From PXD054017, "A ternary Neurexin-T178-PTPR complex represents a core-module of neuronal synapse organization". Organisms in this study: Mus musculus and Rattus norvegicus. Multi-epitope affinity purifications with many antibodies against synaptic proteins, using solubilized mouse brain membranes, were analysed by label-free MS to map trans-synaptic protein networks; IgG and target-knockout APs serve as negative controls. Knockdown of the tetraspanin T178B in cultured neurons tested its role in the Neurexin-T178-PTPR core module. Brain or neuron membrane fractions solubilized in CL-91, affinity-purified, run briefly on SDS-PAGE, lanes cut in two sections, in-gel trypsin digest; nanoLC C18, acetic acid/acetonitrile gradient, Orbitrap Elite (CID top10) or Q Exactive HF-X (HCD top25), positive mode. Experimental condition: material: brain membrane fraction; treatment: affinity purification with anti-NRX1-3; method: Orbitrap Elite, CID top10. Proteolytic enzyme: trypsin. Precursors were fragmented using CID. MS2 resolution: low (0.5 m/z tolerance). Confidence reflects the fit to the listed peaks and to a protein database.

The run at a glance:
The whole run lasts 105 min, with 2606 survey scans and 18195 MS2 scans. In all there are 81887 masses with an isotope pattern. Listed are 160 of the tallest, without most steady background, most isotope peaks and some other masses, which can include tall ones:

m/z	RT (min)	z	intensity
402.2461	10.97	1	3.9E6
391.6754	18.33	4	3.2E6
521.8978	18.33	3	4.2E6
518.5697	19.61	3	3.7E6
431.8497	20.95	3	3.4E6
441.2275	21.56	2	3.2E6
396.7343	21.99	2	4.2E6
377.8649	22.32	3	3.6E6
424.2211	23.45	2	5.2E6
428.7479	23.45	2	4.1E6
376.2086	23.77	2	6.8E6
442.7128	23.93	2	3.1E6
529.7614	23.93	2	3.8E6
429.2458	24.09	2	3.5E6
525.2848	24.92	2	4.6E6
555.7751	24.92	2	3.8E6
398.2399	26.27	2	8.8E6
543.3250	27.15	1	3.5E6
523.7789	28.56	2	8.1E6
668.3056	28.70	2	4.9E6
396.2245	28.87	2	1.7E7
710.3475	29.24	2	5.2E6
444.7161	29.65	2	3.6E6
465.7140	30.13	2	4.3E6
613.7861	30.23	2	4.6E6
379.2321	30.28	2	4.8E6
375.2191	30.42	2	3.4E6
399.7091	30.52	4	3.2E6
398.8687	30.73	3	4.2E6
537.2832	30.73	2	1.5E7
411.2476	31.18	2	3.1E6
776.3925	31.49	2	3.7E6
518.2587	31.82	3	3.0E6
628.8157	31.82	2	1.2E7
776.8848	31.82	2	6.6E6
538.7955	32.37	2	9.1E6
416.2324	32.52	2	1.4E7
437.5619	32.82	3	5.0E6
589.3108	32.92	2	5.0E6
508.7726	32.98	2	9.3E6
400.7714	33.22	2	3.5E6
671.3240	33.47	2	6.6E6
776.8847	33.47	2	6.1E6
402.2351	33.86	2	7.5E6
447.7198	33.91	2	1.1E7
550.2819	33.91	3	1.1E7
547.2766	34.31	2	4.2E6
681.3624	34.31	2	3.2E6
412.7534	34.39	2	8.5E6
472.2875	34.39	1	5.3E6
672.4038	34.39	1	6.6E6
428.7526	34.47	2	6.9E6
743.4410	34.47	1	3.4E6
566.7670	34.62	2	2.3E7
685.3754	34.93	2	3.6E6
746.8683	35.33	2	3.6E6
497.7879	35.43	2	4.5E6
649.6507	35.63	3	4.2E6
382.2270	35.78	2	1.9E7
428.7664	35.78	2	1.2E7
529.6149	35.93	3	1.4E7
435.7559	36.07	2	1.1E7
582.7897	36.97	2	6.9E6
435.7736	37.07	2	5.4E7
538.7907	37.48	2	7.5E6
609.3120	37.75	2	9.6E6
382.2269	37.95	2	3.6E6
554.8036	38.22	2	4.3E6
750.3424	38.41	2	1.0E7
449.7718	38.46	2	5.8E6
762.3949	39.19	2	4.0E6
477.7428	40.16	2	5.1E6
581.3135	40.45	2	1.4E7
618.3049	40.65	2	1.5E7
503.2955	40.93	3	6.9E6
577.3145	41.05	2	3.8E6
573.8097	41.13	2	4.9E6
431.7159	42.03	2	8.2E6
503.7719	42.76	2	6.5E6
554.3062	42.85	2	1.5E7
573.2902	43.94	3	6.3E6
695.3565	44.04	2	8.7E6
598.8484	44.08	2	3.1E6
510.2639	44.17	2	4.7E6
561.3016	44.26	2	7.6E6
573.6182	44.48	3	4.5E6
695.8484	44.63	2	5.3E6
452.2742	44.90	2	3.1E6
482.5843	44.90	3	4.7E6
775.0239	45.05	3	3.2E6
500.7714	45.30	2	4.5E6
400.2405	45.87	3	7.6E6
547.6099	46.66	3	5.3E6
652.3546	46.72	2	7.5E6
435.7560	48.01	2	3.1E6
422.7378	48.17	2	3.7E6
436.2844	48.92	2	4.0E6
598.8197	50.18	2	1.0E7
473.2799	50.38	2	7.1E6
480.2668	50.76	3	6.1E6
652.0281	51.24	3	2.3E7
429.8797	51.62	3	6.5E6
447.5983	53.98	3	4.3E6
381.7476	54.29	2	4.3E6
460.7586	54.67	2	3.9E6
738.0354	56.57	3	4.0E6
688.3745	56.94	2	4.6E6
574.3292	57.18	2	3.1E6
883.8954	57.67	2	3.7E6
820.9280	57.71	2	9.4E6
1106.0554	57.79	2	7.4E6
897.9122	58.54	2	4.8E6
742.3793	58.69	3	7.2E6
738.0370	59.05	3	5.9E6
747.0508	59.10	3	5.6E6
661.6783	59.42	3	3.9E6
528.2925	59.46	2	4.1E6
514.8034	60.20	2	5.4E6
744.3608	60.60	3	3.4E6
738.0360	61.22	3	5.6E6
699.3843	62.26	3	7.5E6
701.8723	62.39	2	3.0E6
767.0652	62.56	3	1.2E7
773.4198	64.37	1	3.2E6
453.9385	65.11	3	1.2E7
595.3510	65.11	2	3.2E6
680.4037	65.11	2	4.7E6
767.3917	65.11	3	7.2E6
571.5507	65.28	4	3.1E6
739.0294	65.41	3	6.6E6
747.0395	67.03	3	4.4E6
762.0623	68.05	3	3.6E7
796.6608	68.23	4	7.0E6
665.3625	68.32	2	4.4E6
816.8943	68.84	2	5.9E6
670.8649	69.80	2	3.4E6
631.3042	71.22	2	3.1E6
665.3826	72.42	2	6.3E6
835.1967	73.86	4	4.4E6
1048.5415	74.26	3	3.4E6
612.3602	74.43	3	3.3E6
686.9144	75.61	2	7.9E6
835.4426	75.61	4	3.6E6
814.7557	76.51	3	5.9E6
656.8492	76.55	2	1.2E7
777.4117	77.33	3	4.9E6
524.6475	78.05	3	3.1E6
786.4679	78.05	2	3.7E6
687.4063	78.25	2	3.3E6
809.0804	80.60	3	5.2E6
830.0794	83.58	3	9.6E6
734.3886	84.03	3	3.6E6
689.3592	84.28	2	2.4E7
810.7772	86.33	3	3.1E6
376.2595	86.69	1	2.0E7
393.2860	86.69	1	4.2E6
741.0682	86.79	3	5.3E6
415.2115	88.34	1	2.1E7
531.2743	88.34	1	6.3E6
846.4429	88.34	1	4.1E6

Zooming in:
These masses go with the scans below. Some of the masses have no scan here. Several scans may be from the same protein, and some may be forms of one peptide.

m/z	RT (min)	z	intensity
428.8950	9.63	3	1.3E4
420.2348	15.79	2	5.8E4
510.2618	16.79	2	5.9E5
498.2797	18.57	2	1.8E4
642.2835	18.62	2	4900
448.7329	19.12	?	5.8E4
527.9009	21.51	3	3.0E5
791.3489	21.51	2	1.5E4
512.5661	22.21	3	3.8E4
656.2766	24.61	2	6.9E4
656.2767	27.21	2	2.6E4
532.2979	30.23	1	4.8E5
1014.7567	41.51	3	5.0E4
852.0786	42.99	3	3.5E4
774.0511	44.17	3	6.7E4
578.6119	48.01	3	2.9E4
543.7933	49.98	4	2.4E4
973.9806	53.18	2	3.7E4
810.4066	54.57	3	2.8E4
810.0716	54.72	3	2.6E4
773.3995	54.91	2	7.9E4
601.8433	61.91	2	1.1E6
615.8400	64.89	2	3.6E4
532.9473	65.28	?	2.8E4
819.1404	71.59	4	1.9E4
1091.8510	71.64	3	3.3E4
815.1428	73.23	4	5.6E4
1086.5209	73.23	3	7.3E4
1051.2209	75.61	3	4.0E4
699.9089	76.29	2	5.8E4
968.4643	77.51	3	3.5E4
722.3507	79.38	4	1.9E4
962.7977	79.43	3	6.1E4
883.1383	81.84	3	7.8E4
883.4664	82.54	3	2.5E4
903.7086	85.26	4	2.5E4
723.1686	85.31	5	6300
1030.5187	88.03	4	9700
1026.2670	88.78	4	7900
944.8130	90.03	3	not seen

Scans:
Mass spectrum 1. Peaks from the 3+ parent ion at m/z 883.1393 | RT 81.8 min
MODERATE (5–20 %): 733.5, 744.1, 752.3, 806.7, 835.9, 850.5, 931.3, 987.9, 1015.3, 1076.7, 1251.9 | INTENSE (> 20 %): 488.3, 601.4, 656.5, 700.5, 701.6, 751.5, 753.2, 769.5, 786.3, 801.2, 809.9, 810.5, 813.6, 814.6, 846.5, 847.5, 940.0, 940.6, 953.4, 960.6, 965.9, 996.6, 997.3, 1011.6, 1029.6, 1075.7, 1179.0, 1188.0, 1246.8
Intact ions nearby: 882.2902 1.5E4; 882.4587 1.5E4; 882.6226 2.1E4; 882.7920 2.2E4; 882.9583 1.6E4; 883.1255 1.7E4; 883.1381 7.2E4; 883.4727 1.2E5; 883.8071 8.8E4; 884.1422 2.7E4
Assigned peaks: 488.3 = y4+ | 601.4 = y5+ | 700.5 = y6+ | 813.6 = y7+ | 960.6 = y8+ | 1075.7 = y9+ | 1246.8 = y11+ | 753.2 = y14++ | 809.9 = y15++ | 940.0 = y17++ | 996.6 = y18++ | 1188.0 = y22++ | 656.5 = b7+ | 769.5 = b8+ | 1029.6 = b10+ | 744.1 = y14-H2O++ | 801.2 = y15-H2O++ | 751.5 = b8-H2O+ | 1011.6 = b10-H2O+ | 1015.3 = b20-H2O++ | 814.6 = y7+ iso1 | 1076.7 = y9+ iso1
Possible sequences: {"TTAPDGLLLFNSGNGNDFIVIELVK": "firm, 99%"}

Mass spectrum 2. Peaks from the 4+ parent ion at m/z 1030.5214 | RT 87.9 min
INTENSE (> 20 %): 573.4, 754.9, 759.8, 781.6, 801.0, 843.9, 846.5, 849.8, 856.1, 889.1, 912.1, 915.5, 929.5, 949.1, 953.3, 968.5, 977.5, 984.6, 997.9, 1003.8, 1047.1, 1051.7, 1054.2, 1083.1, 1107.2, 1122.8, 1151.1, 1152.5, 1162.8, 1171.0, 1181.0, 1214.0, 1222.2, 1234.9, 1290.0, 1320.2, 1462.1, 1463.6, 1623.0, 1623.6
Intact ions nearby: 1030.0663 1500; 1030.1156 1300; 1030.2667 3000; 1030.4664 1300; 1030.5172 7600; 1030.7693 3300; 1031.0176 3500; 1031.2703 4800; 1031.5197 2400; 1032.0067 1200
Assigned peaks: 781.6 = y7+ | 889.1 = y16++ | 1083.1 = y20++ | 977.5 = b20++ | 1222.2 = b25++ | 968.5 = b20-H2O++ | 1162.8 = b24-H2O++ | 1320.2 = b27-H2O++
Possible sequences: {"LVGEGPSVLLSAETTATTLLADMATTIM[+15.9949]ETTTTMATTTTR via the M+1 peak": "tentative, 45%", "LVGEGPSVLLSAETTATTLLADMATTIMETTTTM[+15.9949]ATTTTR via the M+1 peak": "speculative, 5%"}
These differ only in where the modification sits.

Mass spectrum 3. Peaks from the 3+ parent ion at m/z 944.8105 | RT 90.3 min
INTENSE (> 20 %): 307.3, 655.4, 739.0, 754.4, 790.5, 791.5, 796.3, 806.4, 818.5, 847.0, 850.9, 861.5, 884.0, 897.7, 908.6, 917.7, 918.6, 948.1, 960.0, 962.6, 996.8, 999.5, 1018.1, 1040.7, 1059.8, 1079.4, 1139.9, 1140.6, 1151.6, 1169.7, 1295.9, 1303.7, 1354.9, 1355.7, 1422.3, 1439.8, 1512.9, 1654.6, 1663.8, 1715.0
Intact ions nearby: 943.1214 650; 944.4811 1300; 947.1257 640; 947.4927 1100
Assigned peaks: none made
Possible sequences: not identified

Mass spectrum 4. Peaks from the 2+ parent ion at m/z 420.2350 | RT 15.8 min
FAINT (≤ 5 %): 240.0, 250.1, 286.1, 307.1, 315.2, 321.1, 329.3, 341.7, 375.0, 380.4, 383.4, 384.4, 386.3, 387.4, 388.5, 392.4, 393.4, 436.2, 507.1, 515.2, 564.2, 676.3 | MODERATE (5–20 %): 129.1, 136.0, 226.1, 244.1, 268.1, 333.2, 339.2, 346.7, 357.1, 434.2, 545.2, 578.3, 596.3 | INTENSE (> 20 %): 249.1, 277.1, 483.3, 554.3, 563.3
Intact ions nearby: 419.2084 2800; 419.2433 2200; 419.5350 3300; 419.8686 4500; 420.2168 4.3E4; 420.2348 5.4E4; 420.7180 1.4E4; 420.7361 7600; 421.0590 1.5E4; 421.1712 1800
Assigned peaks: 244.1 = y2+ | 315.2 = y3+ | 386.3 = y4+ | 483.3 = y5+ | 554.3 = y6+ | 341.7 = y7++ | 286.1 = b2+ | 357.1 = b3+ | 596.3 = b6+ | 129.1 = y1-H2O+ | 226.1 = y2-H2O+ | 268.1 = b2-H2O+ | 339.2 = b3-H2O+ | 436.2 = b4-H2O+ | 578.3 = b6-H2O+ | 676.3 = b7-NH3+ | 329.3 = a3+
Possible sequences: {"[+27.9949]-EKAPAAPK": "fair, 80%", "EK[+27.9949]APAAPK": "speculative, 5%"}
These differ only in where the modification sits.

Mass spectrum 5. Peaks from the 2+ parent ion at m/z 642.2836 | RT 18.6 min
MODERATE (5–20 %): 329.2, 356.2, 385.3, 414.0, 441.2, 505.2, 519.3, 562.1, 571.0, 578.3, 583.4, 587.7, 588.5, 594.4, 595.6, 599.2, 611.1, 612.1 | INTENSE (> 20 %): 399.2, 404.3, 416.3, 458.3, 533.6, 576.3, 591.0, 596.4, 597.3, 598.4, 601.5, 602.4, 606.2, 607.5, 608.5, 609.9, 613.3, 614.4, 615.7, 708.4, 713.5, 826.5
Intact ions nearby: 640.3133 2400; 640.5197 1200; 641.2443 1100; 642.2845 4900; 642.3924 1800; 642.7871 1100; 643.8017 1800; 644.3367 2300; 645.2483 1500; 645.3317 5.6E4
Assigned peaks: 404.3 = y3+ | 519.3 = y4+ | 576.3 = y5+ | 713.5 = y6+ | 826.5 = y7+ | 414.0 = y7++ | 329.2 = b3+ | 458.3 = b4+ | 708.4 = b6+ | 441.2 = b4-NH3+
Possible sequences: {"[+27.9949]-GDQELHGDQTR": "fair, 75%"}

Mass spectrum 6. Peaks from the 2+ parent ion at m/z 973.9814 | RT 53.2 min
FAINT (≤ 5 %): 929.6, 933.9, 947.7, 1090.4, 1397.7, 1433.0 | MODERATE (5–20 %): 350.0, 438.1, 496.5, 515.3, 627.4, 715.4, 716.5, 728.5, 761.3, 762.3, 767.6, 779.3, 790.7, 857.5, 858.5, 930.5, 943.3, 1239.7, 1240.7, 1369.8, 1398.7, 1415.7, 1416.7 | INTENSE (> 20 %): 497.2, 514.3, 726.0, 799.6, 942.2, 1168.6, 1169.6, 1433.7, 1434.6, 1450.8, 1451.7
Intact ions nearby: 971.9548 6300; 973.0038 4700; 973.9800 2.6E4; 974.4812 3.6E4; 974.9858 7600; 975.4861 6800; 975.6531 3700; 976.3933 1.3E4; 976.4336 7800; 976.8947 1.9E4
Assigned peaks: 514.3 = y4+ | 627.4 = y5+ | 728.5 = y6+ | 857.5 = y7+ | 1168.6 = y10+ | 1239.7 = y11+ | 1450.8 = y13+ | 726.0 = y13++ | 799.6 = y14++ | 930.5 = y16++ | 350.0 = b3+ | 497.2 = b4+ | 779.3 = b7+ | 1090.4 = b10+ | 1433.7 = b13+ | 790.7 = y14-H2O++ | 761.3 = b7-H2O+ | 1415.7 = b13-H2O+ | 515.3 = y4+ iso1 | 1169.6 = y10+ iso1 | 1240.7 = y11+ iso1 | 1434.6 = b13+ iso1 | 1451.7 = y13+ iso1
Possible sequences: {"SYVM[+15.9949]PNAPVDETIPLER": "tentative, 50%", "SYVM[+15.9949]PNAPVDETLPLER": "tentative, 50%"}
I/L variants: identical fragment masses.

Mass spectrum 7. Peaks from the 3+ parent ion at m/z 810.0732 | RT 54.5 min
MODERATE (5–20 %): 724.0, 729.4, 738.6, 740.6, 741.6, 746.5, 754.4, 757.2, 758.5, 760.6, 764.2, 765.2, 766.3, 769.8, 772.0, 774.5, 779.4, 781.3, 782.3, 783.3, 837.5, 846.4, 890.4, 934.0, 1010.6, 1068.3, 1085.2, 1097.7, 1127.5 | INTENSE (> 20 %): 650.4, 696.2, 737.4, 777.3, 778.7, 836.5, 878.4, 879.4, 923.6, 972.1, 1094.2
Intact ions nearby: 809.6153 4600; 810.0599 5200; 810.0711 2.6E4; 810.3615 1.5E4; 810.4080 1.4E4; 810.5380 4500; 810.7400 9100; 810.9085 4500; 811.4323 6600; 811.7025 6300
Assigned peaks: 650.4 = y5+ | 737.4 = y6+ | 836.5 = y7+ | 1010.6 = y9+ | 1097.7 = y10+ | 972.1 = y18++ | 1094.2 = y20++ | 846.4 = b16++ | 923.6 = y8+ or y17++
Possible sequences: {"IQEDPN[+0.9840]GKTFTVSSSVSFQVTR": "fair, 80%"}

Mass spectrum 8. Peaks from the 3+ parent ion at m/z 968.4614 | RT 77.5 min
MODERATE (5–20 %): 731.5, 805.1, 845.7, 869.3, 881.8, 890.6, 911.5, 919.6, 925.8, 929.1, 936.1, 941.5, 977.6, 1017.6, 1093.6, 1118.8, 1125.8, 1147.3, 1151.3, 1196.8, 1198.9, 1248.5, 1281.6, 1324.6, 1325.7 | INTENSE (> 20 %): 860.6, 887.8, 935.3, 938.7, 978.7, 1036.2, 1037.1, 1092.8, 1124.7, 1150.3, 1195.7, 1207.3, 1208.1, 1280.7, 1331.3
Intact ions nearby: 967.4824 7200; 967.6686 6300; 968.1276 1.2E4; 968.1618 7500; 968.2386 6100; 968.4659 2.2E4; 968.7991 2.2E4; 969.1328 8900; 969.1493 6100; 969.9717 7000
Assigned peaks: 890.6 = y8+ | 977.6 = y9+ | 1124.7 = y10+ | 1195.7 = y11+ | 1324.6 = y12+ | 731.5 = y13++ | 805.1 = y14++ | 978.7 = y17++ | 1036.2 = y18++ | 1092.8 = y19++ | 1150.3 = y20++ | 1207.3 = y21++ | 1280.7 = y22++ | 1331.3 = y23++ | 887.8 = y23+++ | 925.8 = y24+++ | 1248.5 = b23++ | 1125.8 = y10+ iso1 | 1196.8 = y11+ iso1 | 1325.7 = y12+ iso1
Possible sequences: {"AGLTM[+15.9949]NDIDAFEFHEAFSGQILANFK via the M+1 peak": "fair, 75%", "AGLTM[+15.9949]N[+0.9840]DIDAFEFHEAFSGQILANFK": "speculative, 10%"}
Either deamidation, or the instrument picked a heavier isotope.

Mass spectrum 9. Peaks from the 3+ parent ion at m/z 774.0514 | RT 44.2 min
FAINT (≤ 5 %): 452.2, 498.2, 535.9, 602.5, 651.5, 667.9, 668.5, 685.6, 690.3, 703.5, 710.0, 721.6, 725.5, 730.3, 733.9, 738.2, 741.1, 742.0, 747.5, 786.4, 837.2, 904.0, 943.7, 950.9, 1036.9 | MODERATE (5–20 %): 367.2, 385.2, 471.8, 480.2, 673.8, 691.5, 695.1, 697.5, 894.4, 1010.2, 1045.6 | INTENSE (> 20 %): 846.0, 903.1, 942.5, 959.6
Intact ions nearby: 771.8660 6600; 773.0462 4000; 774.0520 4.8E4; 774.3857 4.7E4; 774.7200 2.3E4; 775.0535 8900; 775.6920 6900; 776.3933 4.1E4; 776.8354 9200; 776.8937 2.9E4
Assigned peaks: 703.5 = y5+ | 942.5 = y8+ | 651.5 = y12++ | 695.1 = y13++ | 846.0 = y15++ | 903.1 = y16++ | 959.6 = y17++ | 1010.2 = y18++ | 1045.6 = y19++ | 691.5 = y19-H2O+++ | 385.2 = b4-H2O+ | 498.2 = b5-H2O+ | 786.4 = b7-H2O+ | 894.4 = y16-H2O++ or y16-NH3++ | 943.7 = y8+ iso1
Possible sequences: {"ETATLNC[+71.0371]QSSGSKPAAQLTWR": "fair, 70%"}

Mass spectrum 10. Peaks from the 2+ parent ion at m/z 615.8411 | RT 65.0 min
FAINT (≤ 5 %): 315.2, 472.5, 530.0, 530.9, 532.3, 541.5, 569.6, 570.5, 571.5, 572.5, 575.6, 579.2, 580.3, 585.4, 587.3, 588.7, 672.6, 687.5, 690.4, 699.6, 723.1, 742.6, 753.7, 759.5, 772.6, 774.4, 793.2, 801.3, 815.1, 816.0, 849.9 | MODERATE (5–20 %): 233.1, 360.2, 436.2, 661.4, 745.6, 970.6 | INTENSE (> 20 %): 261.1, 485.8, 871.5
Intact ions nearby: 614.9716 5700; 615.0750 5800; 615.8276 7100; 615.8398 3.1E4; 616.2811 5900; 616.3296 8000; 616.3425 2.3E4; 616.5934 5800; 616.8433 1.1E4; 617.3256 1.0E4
Assigned peaks: 532.3 = y4+ | 661.4 = y5+ | 774.4 = y6+ | 871.5 = y7+ | 436.2 = y7++ | 970.6 = y8+ | 485.8 = y8++ | 261.1 = b2+ | 360.2 = b3+ | 570.5 = b5+ | 699.6 = b6+ | 233.1 = a2+
Possible sequences: {"FLVPIES[+27.9949]IER": "fair, 80%"}

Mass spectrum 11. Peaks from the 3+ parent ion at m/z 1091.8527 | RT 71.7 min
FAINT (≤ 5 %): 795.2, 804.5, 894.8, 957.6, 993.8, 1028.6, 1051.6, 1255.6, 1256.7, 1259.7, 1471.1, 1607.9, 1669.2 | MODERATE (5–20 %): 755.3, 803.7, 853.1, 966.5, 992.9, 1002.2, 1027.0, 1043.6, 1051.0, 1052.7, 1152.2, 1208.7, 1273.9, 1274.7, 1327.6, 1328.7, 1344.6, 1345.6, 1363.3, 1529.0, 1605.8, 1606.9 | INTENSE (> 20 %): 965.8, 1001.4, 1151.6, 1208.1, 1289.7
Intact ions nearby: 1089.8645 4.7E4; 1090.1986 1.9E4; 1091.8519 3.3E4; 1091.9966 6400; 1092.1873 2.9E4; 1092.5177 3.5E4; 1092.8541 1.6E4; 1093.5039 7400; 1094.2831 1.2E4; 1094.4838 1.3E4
Assigned peaks: 1605.8 = y13+ | 803.7 = y13++ | 853.1 = y14++ | 965.8 = y16++ | 1001.4 = y17++ | 1151.6 = y20++ | 1208.1 = y21++ | 1344.6 = b12+ | 1255.6 = b11-H2O+ | 1327.6 = b12-NH3+ | 1256.7 = b11-H2O+ iso1 | 1328.7 = b12-NH3+ iso1 | 1345.6 = b12+ iso1
Possible sequences: {"AM[+15.9949]DDTFYLSNVAPQVPHLNQNAWNNLER": "good, 90%"}

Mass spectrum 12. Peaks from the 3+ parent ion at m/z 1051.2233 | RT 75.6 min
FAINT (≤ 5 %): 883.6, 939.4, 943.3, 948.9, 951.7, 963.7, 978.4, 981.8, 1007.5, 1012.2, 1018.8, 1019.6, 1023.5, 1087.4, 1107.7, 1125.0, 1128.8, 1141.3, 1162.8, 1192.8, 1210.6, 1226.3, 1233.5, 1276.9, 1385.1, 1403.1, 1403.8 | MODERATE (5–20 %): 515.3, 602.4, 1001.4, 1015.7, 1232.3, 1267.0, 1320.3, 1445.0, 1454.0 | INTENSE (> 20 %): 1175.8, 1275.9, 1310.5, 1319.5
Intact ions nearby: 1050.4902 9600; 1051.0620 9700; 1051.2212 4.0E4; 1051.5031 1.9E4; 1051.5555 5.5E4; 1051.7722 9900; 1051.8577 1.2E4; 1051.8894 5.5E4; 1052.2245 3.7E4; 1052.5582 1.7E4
Assigned peaks: none made
Possible sequences: no reliable match

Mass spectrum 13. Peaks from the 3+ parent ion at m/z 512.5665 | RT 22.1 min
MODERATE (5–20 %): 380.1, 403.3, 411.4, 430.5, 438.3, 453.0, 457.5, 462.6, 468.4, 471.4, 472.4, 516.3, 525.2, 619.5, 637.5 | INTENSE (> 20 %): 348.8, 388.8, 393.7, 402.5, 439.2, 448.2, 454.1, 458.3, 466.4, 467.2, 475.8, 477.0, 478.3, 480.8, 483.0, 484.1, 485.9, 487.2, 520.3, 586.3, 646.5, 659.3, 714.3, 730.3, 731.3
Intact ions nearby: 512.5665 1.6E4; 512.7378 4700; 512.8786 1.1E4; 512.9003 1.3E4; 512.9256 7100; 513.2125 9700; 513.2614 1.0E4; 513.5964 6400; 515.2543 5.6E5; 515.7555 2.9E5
Assigned peaks: 487.2 = y4+ | 586.3 = y5+ | 714.3 = y6+ | 439.2 = y7++ | 483.0 = y8++ | 659.3 = b6+ | 475.8 = b8++ | 525.2 = b9++
Possible sequences: {"NRDEGSYQVDQS[-18.0106]R": "tentative, 45%", "NRDEGSYQVD[-18.0106]QSR": "tentative, 45%"}
These differ only in where the modification sits.

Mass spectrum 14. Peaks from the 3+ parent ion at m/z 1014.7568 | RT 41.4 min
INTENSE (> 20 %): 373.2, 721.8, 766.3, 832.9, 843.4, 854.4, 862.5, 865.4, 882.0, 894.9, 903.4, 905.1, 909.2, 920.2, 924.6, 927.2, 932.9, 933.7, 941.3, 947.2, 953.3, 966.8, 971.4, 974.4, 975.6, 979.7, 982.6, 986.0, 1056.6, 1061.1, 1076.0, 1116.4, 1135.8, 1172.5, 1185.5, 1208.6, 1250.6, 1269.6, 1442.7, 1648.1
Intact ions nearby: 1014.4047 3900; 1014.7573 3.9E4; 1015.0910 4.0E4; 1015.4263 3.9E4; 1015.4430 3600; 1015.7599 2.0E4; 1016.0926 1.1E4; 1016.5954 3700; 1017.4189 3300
Assigned peaks: none made
Possible sequences: no confident match

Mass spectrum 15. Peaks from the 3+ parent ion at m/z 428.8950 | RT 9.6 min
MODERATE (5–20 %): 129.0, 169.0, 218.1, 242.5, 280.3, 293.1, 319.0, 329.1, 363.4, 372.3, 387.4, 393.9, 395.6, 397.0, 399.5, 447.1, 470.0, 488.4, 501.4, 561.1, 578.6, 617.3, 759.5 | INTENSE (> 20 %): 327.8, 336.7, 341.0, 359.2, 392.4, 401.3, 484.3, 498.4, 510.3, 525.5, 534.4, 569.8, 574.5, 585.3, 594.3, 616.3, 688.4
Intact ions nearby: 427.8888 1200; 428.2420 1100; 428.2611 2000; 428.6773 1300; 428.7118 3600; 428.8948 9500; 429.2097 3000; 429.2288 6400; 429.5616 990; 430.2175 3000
Assigned peaks: 218.1 = y2+ | 484.3 = y4+ | 585.3 = y5+ | 293.1 = y5++ | 510.3 = y9++ | 574.5 = y10++ | 401.3 = b7++ | 470.0 = b8++ | 534.4 = b9++ | 569.8 = b10++ | 129.0 = y1-H2O+ | 329.1 = y3-H2O+ | 392.4 = b7-H2O++ | 525.5 = b9-H2O++ | 341.0 = y9+++ or y6-H2O++
Possible sequences: {"HKGTYLTHEAK": "firm, 99%"}

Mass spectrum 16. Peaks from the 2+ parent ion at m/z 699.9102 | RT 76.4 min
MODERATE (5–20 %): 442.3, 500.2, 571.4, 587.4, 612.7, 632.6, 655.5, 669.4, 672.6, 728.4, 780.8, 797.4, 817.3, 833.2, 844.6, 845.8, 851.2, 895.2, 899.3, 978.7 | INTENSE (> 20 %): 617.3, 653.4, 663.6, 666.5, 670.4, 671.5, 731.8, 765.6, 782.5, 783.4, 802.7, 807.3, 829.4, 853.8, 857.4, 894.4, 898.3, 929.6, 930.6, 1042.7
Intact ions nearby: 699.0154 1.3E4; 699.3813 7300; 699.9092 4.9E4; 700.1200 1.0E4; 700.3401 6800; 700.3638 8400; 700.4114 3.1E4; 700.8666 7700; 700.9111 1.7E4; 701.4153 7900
Assigned peaks: none made
Possible sequences: no peptide assigned

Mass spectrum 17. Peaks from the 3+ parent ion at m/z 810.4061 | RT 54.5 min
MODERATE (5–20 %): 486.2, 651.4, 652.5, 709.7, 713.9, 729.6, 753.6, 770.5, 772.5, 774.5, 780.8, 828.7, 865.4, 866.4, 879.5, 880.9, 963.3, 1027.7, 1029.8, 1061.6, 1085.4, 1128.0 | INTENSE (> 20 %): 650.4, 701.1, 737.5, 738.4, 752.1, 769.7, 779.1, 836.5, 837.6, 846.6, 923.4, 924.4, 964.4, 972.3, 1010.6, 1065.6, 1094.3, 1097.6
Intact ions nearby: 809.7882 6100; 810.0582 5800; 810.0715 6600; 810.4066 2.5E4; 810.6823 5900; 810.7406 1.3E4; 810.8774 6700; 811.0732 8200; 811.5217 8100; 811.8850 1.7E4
Assigned peaks: 650.4 = y5+ | 737.5 = y6+ | 836.5 = y7+ | 1010.6 = y9+ | 1097.6 = y10+ | 972.3 = y18++ | 1029.8 = y19++ | 1094.3 = y20++ | 486.2 = b4+ | 709.7 = b13++ | 753.6 = b14++ | 846.6 = b16++ | 1027.7 = b19++ | 865.4 = b8-H2O+ | 701.1 = b13-H2O++ | 923.4 = y17++ or y8+ | 651.4 = y5+ iso1 | 738.4 = y6+ iso1
Possible sequences: {"IQEDPN[+0.9840]GKTFTVSSSVSFQVTR via the M+1 peak": "good, 90%"}

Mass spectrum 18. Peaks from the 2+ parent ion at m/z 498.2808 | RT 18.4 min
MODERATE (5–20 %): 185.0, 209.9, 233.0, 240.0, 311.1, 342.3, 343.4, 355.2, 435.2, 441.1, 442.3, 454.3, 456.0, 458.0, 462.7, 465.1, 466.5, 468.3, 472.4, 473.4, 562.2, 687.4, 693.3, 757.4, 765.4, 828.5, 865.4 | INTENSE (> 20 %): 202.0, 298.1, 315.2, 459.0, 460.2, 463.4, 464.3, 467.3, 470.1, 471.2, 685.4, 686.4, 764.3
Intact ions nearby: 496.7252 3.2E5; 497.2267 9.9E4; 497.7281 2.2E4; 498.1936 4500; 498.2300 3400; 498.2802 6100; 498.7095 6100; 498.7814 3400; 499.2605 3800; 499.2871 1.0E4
Assigned peaks: 685.4 = y6+ | 343.4 = y6++ | 462.7 = y9++ | 240.0 = b3+ | 311.1 = b4+
Possible sequences: {"APAAPKTPS[+27.9949]K": "speculative, 25%", "APAAPKT[+27.9949]PSK": "speculative, 5%"}
These differ only in where the modification sits.

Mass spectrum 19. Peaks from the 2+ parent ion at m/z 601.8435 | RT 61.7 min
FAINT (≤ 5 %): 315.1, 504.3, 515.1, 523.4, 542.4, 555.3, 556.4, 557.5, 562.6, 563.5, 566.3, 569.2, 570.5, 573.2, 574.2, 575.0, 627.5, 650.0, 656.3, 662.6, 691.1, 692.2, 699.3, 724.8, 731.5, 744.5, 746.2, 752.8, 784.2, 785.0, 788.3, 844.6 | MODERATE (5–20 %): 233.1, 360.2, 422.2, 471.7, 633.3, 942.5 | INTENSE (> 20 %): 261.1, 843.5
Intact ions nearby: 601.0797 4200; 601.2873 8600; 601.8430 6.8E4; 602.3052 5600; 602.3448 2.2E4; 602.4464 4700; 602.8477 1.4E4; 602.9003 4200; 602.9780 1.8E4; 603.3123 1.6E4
Assigned peaks: 504.3 = y4+ | 633.3 = y5+ | 746.2 = y6+ | 843.5 = y7+ | 422.2 = y7++ | 942.5 = y8+ | 471.7 = y8++ | 261.1 = b2+ | 360.2 = b3+ | 699.3 = b6+ | 233.1 = a2+ | 844.6 = y7+ iso1
Possible sequences: {"FLVPIESIER": "firm, 99%"}

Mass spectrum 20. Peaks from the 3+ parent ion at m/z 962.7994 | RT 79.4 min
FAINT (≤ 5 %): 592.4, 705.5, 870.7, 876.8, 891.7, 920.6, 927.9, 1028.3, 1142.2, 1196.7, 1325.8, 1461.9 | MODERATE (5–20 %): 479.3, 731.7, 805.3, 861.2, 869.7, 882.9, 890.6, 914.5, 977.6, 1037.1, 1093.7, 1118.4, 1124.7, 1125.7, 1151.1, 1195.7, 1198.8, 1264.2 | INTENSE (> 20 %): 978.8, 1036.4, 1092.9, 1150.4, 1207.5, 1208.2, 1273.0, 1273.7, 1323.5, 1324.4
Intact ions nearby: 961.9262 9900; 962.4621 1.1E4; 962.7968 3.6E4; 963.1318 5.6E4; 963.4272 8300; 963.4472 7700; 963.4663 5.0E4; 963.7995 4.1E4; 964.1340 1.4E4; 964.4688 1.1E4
Assigned peaks: 479.3 = y4+ | 592.4 = y5+ | 705.5 = y6+ | 890.6 = y8+ | 977.6 = y9+ | 1124.7 = y10+ | 1195.7 = y11+ | 1461.9 = y13+ | 731.7 = y13++ | 869.7 = y15++ | 978.8 = y17++ | 1036.4 = y18++ | 1092.9 = y19++ | 1150.4 = y20++ | 1207.5 = y21++ | 1273.0 = y22++ | 1323.5 = y23++ | 914.5 = b9-NH3+ | 805.3 = y14++ or y21+++ | 891.7 = y8+ iso1 | 1125.7 = y10+ iso1 | 1196.7 = y11+ iso1
Possible sequences: {"AGLTMNDIDAFEFHEAFSGQILANFK": "firm, 99%"}

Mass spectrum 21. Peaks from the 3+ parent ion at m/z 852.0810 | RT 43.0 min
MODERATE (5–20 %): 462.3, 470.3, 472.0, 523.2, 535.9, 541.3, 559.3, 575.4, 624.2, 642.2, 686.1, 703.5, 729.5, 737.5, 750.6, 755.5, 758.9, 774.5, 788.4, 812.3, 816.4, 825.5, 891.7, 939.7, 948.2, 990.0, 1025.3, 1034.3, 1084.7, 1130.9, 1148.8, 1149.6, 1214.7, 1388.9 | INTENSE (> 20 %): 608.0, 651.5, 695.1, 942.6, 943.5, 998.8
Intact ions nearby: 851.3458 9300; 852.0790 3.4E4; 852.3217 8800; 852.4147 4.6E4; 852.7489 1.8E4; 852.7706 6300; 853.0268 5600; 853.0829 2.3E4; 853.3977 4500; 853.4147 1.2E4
Assigned peaks: 462.3 = y3+ | 575.4 = y4+ | 703.5 = y5+ | 774.5 = y6+ | 942.6 = y8+ | 472.0 = y8++ | 535.9 = y9++ | 1214.7 = y11+ | 608.0 = y11++ | 651.5 = y12++ | 1388.9 = y13+ | 695.1 = y13++ | 758.9 = y14++ | 891.7 = y16++ | 948.2 = y17++ | 998.8 = y18++ | 1034.3 = y19++ | 1084.7 = y20++ | 559.3 = b5+ | 686.1 = y13-H2O++ | 825.5 = y15-H2O++ | 470.3 = b4-H2O+ | 541.3 = b5-H2O+ | 755.5 = b7-H2O+ | 943.5 = y8+ iso1
Possible sequences: {"EKETATLNC[+47.9847]QSSGSKPAAQLTWR": "good, 85%"}

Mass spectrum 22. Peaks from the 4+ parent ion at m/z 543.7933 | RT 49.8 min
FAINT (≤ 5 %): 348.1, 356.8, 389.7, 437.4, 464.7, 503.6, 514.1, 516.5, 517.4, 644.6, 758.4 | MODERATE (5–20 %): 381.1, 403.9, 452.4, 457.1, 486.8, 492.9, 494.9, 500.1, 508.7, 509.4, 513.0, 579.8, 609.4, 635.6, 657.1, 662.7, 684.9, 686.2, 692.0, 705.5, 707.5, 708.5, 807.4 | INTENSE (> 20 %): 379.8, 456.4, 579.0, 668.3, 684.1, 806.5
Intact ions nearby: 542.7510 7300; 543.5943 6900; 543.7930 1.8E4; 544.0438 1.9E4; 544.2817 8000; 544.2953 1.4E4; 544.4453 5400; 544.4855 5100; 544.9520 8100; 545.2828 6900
Assigned peaks: 758.4 = y6+ | 379.8 = y6++ | 486.8 = y8++ | 579.0 = y10++ | 635.6 = y11++ | 684.1 = y12++ | 456.4 = y12+++ | 668.3 = y18+++ | 692.0 = y19+++ | 806.5 = b8+ | 403.9 = b8++ | 452.4 = b9++ | 508.7 = b10++ | 807.4 = b8+ iso1
Possible sequences: {"VAAGHELQPLAIVDQRPSS[+27.9949]R": "tentative, 45%", "VAAGHELQPLAIVDQRPS[+27.9949]SR": "tentative, 45%"}
These differ only in where the modification sits.

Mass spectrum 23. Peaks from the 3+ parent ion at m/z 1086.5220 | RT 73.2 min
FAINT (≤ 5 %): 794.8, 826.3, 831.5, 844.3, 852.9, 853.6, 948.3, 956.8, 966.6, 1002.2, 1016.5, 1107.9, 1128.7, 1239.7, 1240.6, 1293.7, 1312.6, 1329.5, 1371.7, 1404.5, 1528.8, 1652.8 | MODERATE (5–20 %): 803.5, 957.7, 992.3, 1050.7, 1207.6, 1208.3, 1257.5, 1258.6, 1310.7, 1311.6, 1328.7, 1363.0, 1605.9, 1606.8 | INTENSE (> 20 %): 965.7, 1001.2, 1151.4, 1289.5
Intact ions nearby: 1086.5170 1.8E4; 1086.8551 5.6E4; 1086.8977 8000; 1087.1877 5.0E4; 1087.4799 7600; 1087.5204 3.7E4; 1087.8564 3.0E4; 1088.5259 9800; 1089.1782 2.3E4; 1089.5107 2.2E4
Compared with scan 11, the neutral mass is about 15.99 Da lighter. The peaks in common include scan 11's y13+, y13++, y16++, y17++, y20++ and y21++. Shifted by that mass: scan 11's b12+ to 1328.7.
Assigned peaks: 831.5 = y6+ | 1371.7 = y11+ | 1605.9 = y13+ | 803.5 = y13++ | 965.7 = y16++ | 1001.2 = y17++ | 1050.7 = y18++ | 1107.9 = y19++ | 1151.4 = y20++ | 1207.6 = y21++ | 1289.5 = y22++ | 1363.0 = y23++ | 1257.5 = b11+ | 1328.7 = b12+ | 1652.8 = b15+ | 826.3 = b7-H2O+ | 1310.7 = b12-H2O+ | 1311.6 = b12-NH3+ | 1312.6 = b12-NH3+ iso1 | 1329.5 = b12+ iso1 | 1606.8 = y13+ iso1
Possible sequences: {"AMDDTFYLSNVAPQVPHLNQNAWNNLER": "firm, 99%"}

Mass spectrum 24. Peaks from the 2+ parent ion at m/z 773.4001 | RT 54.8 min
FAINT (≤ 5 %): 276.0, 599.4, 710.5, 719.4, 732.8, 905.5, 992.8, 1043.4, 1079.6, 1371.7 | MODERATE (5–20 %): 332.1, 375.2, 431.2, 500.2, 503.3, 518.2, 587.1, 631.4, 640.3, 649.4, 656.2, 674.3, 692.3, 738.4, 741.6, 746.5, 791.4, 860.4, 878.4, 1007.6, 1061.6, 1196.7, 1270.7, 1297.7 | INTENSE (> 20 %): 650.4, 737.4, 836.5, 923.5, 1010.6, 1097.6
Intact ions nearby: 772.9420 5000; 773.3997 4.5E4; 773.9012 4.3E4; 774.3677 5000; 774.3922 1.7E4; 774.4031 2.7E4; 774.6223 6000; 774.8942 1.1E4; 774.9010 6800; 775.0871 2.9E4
Assigned peaks: 375.2 = y3+ | 503.3 = y4+ | 650.4 = y5+ | 737.4 = y6+ | 836.5 = y7+ | 923.5 = y8+ | 1010.6 = y9+ | 1097.6 = y10+ | 1196.7 = y11+ | 1297.7 = y12+ | 649.4 = y12++ | 710.5 = b7+ | 1043.4 = b10+ | 1270.7 = b12+ | 1371.7 = b13+ | 719.4 = y6-H2O+ | 905.5 = y8-H2O+ | 1079.6 = y10-H2O+ | 640.3 = y12-H2O++ | 332.1 = b3-H2O+ | 431.2 = b4-H2O+ | 518.2 = b5-H2O+ | 692.3 = b7-H2O+ | 791.4 = b8-H2O+ | 878.4 = b9-H2O+ | 738.4 = y6+ iso1
Possible sequences: {"TFTVSSSVSFQVTR": "firm, 99%"}

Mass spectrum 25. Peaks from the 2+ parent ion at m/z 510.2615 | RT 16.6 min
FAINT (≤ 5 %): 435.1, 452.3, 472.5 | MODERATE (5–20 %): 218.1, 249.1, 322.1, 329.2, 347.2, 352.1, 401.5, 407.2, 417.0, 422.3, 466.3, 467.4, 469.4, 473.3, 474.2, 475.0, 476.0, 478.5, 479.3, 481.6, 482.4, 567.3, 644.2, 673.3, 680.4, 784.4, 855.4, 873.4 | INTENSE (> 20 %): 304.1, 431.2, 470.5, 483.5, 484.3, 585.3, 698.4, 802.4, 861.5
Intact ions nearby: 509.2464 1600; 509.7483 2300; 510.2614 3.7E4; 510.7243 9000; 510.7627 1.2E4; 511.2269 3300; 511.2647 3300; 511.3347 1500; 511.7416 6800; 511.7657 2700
Compared with scan 15, the neutral mass is about 265.15 Da lighter. Shared peaks include scan 15's y2+, y4+ and y5+.
Assigned peaks: 218.1 = y2+ | 347.2 = y3+ | 484.3 = y4+ | 585.3 = y5+ | 698.4 = y6+ | 861.5 = y7+ | 431.2 = y7++ | 322.1 = b3+ | 435.1 = b4+ | 673.3 = b6+ | 802.4 = b7+ | 873.4 = b8+ | 329.2 = y3-H2O+ | 466.3 = y4-H2O+ | 567.3 = y5-H2O+ | 680.4 = y6-H2O+ | 422.3 = y7-H2O++ | 304.1 = b3-H2O+ | 784.4 = b7-H2O+ | 855.4 = b8-H2O+ | 407.2 = a4+
Possible sequences: {"GTYLTHEAK": "firm, 99%"}

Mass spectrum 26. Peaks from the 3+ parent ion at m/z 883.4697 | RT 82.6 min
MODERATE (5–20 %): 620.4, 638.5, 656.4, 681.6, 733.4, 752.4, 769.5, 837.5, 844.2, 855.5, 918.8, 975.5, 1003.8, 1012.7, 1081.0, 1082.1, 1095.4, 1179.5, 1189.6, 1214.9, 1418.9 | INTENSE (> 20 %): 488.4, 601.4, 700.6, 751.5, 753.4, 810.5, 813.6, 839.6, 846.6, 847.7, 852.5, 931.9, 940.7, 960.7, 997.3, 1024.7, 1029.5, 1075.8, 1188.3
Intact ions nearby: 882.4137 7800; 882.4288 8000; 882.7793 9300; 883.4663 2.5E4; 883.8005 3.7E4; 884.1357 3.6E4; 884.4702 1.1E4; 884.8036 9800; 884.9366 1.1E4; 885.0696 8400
Against scan 1, the neutral mass is about 0.99 Da heavier. Recurring here: that scan's y4+, y5+, y6+, y7+, y8+, y9+, y14++ and y22++.
Assigned peaks: 488.4 = y4+ | 601.4 = y5+ | 700.6 = y6+ | 813.6 = y7+ | 960.7 = y8+ | 1075.8 = y9+ | 1189.6 = y10+ | 681.6 = y12++ | 1418.9 = y13+ | 753.4 = y14++ | 810.5 = y15++ | 940.7 = y17++ | 997.3 = y18++ | 1188.3 = y22++ | 656.4 = b7+ | 769.5 = b8+ | 1029.5 = b10+ | 918.8 = b18++ | 975.5 = b19++ | 1024.7 = b20++ | 1081.0 = b21++ | 1214.9 = y23-H2O++ | 638.5 = b7-H2O+ | 751.5 = b8-H2O+ | 752.4 = b8-H2O+ iso1
Possible sequences: {"TTAPDGLLLFNSGN[+0.9840]GNDFIVIELVK": "good, 85%", "TTAPDGLLLFNSGNGN[+0.9840]DFIVIELVK": "speculative, 5%"}
These differ only in where the modification sits.

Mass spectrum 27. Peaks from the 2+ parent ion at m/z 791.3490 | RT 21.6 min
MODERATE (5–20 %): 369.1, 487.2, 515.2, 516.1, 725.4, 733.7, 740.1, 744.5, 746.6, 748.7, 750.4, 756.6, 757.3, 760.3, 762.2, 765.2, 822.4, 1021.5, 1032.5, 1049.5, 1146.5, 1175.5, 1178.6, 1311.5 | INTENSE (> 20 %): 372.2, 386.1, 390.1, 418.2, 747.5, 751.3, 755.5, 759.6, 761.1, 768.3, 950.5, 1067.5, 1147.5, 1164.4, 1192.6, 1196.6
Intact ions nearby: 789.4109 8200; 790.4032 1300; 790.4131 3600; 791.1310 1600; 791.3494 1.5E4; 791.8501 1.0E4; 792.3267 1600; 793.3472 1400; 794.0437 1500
Assigned peaks: 418.2 = y3+ | 760.3 = y6+ | 1067.5 = y9+ | 1196.6 = y10+ | 1311.5 = y11+ | 386.1 = b3+ | 515.2 = b4+ | 822.4 = b7+ | 950.5 = b8+ | 1049.5 = b9+ | 1164.4 = b10+ | 725.4 = y12-H2O++ | 369.1 = b3-NH3+ | 1032.5 = b9-NH3+ | 1146.5 = b10-H2O+ | 1147.5 = b10-NH3+ | 487.2 = a4+ | 1021.5 = a9+
Possible sequences: {"NRDEGSYQVDQS[+27.9949]R": "good, 85%"}

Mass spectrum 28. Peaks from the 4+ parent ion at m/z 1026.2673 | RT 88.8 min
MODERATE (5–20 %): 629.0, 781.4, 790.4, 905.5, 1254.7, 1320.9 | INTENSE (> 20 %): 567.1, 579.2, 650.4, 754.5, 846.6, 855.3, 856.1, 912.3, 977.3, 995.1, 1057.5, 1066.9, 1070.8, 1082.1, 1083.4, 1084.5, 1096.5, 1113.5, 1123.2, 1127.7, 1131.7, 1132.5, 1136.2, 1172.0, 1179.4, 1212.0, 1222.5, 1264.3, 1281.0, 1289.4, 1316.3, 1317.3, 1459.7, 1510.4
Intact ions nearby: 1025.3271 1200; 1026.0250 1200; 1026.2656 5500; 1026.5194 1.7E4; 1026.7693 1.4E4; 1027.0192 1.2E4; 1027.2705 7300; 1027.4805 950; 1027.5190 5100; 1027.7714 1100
Assigned peaks: 579.2 = y5+ | 650.4 = y6+ | 781.4 = y7+ | 1131.7 = y21++ | 1289.4 = y24++ | 1070.8 = b22++ | 1136.2 = b23++ | 1172.0 = b24++ | 1222.5 = b25++ | 1459.7 = b29++
Possible sequences: {"LVGEGPSVLLSAETTATTLLADMATTIMETTTTMATTTTR": "tentative, 60%"}

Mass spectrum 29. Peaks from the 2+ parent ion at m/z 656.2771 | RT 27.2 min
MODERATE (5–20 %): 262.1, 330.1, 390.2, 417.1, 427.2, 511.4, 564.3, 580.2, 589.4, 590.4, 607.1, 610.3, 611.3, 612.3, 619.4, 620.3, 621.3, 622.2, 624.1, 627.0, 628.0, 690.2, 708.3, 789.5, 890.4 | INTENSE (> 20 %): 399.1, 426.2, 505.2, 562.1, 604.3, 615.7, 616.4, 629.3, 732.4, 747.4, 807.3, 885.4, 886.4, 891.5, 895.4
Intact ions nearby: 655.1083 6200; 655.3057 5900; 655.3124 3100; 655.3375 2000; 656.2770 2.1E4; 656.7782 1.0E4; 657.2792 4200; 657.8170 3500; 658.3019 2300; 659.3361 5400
Assigned peaks: 262.1 = y2+ | 390.2 = y3+ | 505.2 = y4+ | 604.3 = y5+ | 732.4 = y6+ | 895.4 = y7+ | 330.1 = b3+ | 417.1 = b4+ | 580.2 = b5+ | 708.3 = b6+ | 807.3 = b7+ | 399.1 = b4-H2O+ | 562.1 = b5-H2O+ | 690.2 = b6-H2O+
Possible sequences: {"[+27.9949]-DEGSYQVDQSR": "good, 90%"}

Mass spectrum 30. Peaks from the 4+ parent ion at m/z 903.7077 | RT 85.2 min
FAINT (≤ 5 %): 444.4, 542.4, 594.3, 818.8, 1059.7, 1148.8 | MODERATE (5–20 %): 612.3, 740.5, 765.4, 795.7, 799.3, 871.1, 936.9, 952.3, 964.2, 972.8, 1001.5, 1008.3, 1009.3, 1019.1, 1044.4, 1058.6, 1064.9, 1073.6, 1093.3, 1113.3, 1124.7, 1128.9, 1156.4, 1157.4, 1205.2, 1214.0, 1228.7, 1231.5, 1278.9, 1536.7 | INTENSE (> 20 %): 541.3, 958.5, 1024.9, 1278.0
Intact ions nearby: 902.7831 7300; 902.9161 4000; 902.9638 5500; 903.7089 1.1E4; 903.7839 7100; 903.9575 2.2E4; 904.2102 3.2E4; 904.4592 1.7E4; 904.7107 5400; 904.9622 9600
Assigned peaks: 541.3 = y5+ | 612.3 = y6+ | 740.5 = y7+ | 1001.5 = y9+ | 1058.6 = y10+ | 1228.7 = y12+ | 936.9 = y17++ | 972.8 = y18++ | 1093.3 = y21++ | 1214.0 = y24++ | 1073.6 = b10+ | 1044.4 = b21++ | 1278.0 = b25++ | 958.5 = b28+++ | 1024.9 = b30+++ | 594.3 = y6-H2O+ | 1064.9 = y20++ or y31+++ | 1157.4 = y23++ or y11+ | 542.4 = y5+ iso1 | 1059.7 = y10+ iso1
Possible sequences: {"SHPVDVYAGFLIGAGIAAYLAC[+57.0215]HAVGNFQAPPAEK": "firm, 99%"}

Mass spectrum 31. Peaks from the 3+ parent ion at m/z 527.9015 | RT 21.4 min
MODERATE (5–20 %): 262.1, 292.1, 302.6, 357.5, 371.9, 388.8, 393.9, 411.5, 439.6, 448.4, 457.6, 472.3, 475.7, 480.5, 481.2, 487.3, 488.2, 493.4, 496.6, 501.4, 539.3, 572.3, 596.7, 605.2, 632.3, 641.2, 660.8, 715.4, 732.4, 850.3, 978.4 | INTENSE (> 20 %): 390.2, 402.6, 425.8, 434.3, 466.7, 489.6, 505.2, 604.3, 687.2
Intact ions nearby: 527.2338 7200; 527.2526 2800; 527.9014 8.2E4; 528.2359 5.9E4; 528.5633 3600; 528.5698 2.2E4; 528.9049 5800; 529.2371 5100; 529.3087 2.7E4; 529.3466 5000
Compared with scan 29, this peptide measures about 270.14 Da heavier. Shared peaks include scan 29's y2+, y3+, y4+, y5+ and y6+. Shifted by that mass: scan 29's b4+ to 687.2 (b6+ here), b5+ to 850.3 (b7+ here), b6+ to 978.4 (b8+ here).
Assigned peaks: 262.1 = y2+ | 390.2 = y3+ | 505.2 = y4+ | 604.3 = y5+ | 732.4 = y6+ | 448.4 = y7++ | 572.3 = b5+ | 687.2 = b6+ | 850.3 = b7+ | 425.8 = b7++ | 978.4 = b8+ | 489.6 = b8++ | 539.3 = b9++ | 596.7 = b10++ | 660.8 = b11++ | 605.2 = y5+ iso1
Possible sequences: {"NRDEGS[+27.9949]YQVDQSR": "tentative, 55%", "[+27.9949]-NRDEGSYQVDQSR": "speculative, 30%"}
These differ only in where the modification sits.

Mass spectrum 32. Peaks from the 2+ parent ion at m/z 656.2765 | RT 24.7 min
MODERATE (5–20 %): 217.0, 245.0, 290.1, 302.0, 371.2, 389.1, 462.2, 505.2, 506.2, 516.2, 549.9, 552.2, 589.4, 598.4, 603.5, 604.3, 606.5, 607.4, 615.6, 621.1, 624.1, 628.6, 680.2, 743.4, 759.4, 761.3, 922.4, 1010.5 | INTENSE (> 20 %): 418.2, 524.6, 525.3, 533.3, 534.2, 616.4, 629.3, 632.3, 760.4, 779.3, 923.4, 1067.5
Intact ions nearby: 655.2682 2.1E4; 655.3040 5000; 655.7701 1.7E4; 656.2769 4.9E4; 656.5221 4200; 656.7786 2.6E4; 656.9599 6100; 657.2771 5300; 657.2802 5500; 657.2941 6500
Relative to scan 27, this peptide measures about 270.14 Da lighter. The peaks in common include that scan's y3+, y6+ and y9+. Moved by the same mass: scan 27's b4+ to 245.0 (b2+ here), b7+ to 552.2 (b5+ here), b8+ to 680.2 (b6+ here), b9+ to 779.3 (b7+ here).
Assigned peaks: 290.1 = y2+ | 418.2 = y3+ | 533.3 = y4+ | 632.3 = y5+ | 760.4 = y6+ | 923.4 = y7+ | 462.2 = y7++ | 1010.5 = y8+ | 1067.5 = y9+ | 245.0 = b2+ | 302.0 = b3+ | 389.1 = b4+ | 552.2 = b5+ | 680.2 = b6+ | 779.3 = b7+ | 516.2 = y4-NH3+ | 743.4 = y6-NH3+ | 525.3 = y9-H2O++ | 371.2 = b4-H2O+ | 217.0 = a2+ | 534.2 = y4+ iso1
Possible sequences: {"DEGSYQVDQS[+27.9949]R": "good, 85%"}

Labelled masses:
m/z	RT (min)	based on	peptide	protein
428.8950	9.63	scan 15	HKGTYLTHEAK	Cadm3
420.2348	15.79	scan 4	[+27.9949]-EKAPAAPK (site uncertain)	Nrxn2
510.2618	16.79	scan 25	GTYLTHEAK	Cadm3
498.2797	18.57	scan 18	APAAPKTPS[+27.9949]K (only a guess)	Nrxn2, if the peptide is right
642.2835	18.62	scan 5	[+27.9949]-GDQELHGDQTR (uncertain)	Cadm3, if the peptide is right
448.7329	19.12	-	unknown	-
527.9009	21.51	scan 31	NRDEGS[+27.9949]YQVDQSR (site uncertain)	Nrxn2
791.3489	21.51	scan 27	NRDEGSYQVDQS[+27.9949]R	Nrxn2
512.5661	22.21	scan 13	NRDEGSYQVDQS[-18.0106]R (site uncertain)	Nrxn2
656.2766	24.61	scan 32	DEGSYQVDQS[+27.9949]R	Nrxn2
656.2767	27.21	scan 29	[+27.9949]-DEGSYQVDQSR	Nrxn2
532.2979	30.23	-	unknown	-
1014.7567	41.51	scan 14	unknown	-
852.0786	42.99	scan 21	EKETATLNC[+47.9847]QSSGSKPAAQLTWR	Cadm3
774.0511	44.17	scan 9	ETATLNC[+71.0371]QSSGSKPAAQLTWR (uncertain)	Cadm3, if the peptide is right
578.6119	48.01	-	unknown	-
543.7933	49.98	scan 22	VAAGHELQPLAIVDQRPSS[+27.9949]R (site uncertain)	Gja1
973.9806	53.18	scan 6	SYVM[+15.9949]PNAPVDETIPLER (I or L uncertain)	Endog
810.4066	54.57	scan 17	IQEDPN[+0.9840]GKTFTVSSSVSFQVTR via the M+1 peak	Cadm3
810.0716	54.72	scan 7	IQEDPN[+0.9840]GKTFTVSSSVSFQVTR (uncertain)	Cadm3, if the peptide is right
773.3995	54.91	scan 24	TFTVSSSVSFQVTR	Cadm3
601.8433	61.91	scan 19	FLVPIESIER	Endog
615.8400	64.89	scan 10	FLVPIES[+27.9949]IER (uncertain)	Endog, if the peptide is right
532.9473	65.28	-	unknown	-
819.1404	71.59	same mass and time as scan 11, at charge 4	AM[+15.9949]DDTFYLSNVAPQVPHLNQNAWNNLER	Endog
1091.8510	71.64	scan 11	AM[+15.9949]DDTFYLSNVAPQVPHLNQNAWNNLER	Endog
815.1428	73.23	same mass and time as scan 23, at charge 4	AMDDTFYLSNVAPQVPHLNQNAWNNLER	Endog
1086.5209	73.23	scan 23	AMDDTFYLSNVAPQVPHLNQNAWNNLER	Endog
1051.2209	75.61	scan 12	unknown	-
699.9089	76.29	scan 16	unknown	-
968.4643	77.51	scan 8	AGLTM[+15.9949]NDIDAFEFHEAFSGQILANFK via the M+1 peak (uncertain)	Hadhb
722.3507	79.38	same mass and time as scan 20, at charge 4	AGLTMNDIDAFEFHEAFSGQILANFK	Hadhb
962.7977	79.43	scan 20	AGLTMNDIDAFEFHEAFSGQILANFK	Hadhb
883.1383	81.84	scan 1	TTAPDGLLLFNSGNGNDFIVIELVK	Nrxn2
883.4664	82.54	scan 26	TTAPDGLLLFNSGN[+0.9840]GNDFIVIELVK (site uncertain)	Nrxn2
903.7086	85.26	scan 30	SHPVDVYAGFLIGAGIAAYLAC[+57.0215]HAVGNFQAPPAEK	Plppr3
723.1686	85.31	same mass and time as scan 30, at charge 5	SHPVDVYAGFLIGAGIAAYLAC[+57.0215]HAVGNFQAPPAEK	Plppr3
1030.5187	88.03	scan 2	LVGEGPSVLLSAETTATTLLADMATTIM[+15.9949]ETTTTMATTTTR via the M+1 peak (only a guess)	Nrxn2, if the peptide is right
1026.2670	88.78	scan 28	LVGEGPSVLLSAETTATTLLADMATTIMETTTTMATTTTR (uncertain)	Nrxn2, if the peptide is right
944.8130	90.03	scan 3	unknown	-

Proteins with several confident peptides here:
- Scans 1, 4, 13, 26, 27, 29, 31 and 32: 4 peptides of Neurexin-2 (Nrxn2, E9Q7X7). These scans cover residues 948-972, 1660-1672 and 1688-1695 of its 1710 residues. Scans 2, 18 and 28 may belong here too.
- Scans 6, 11, 19 and 23: 3 peptides of Endonuclease G, mitochondrial (Endog, O08600). These scans cover residues 151-178 and 243-269 of its 294 residues. Scan 10 may belong here too.
- Scans 15, 17, 21, 24 and 25: 5 peptides of Cell adhesion molecule 3 (Cadm3, Q99N28). These scans cover residues 142-164, 177-198 and 356-366 of its 396 residues. Scans 5, 7 and 9 may belong here too.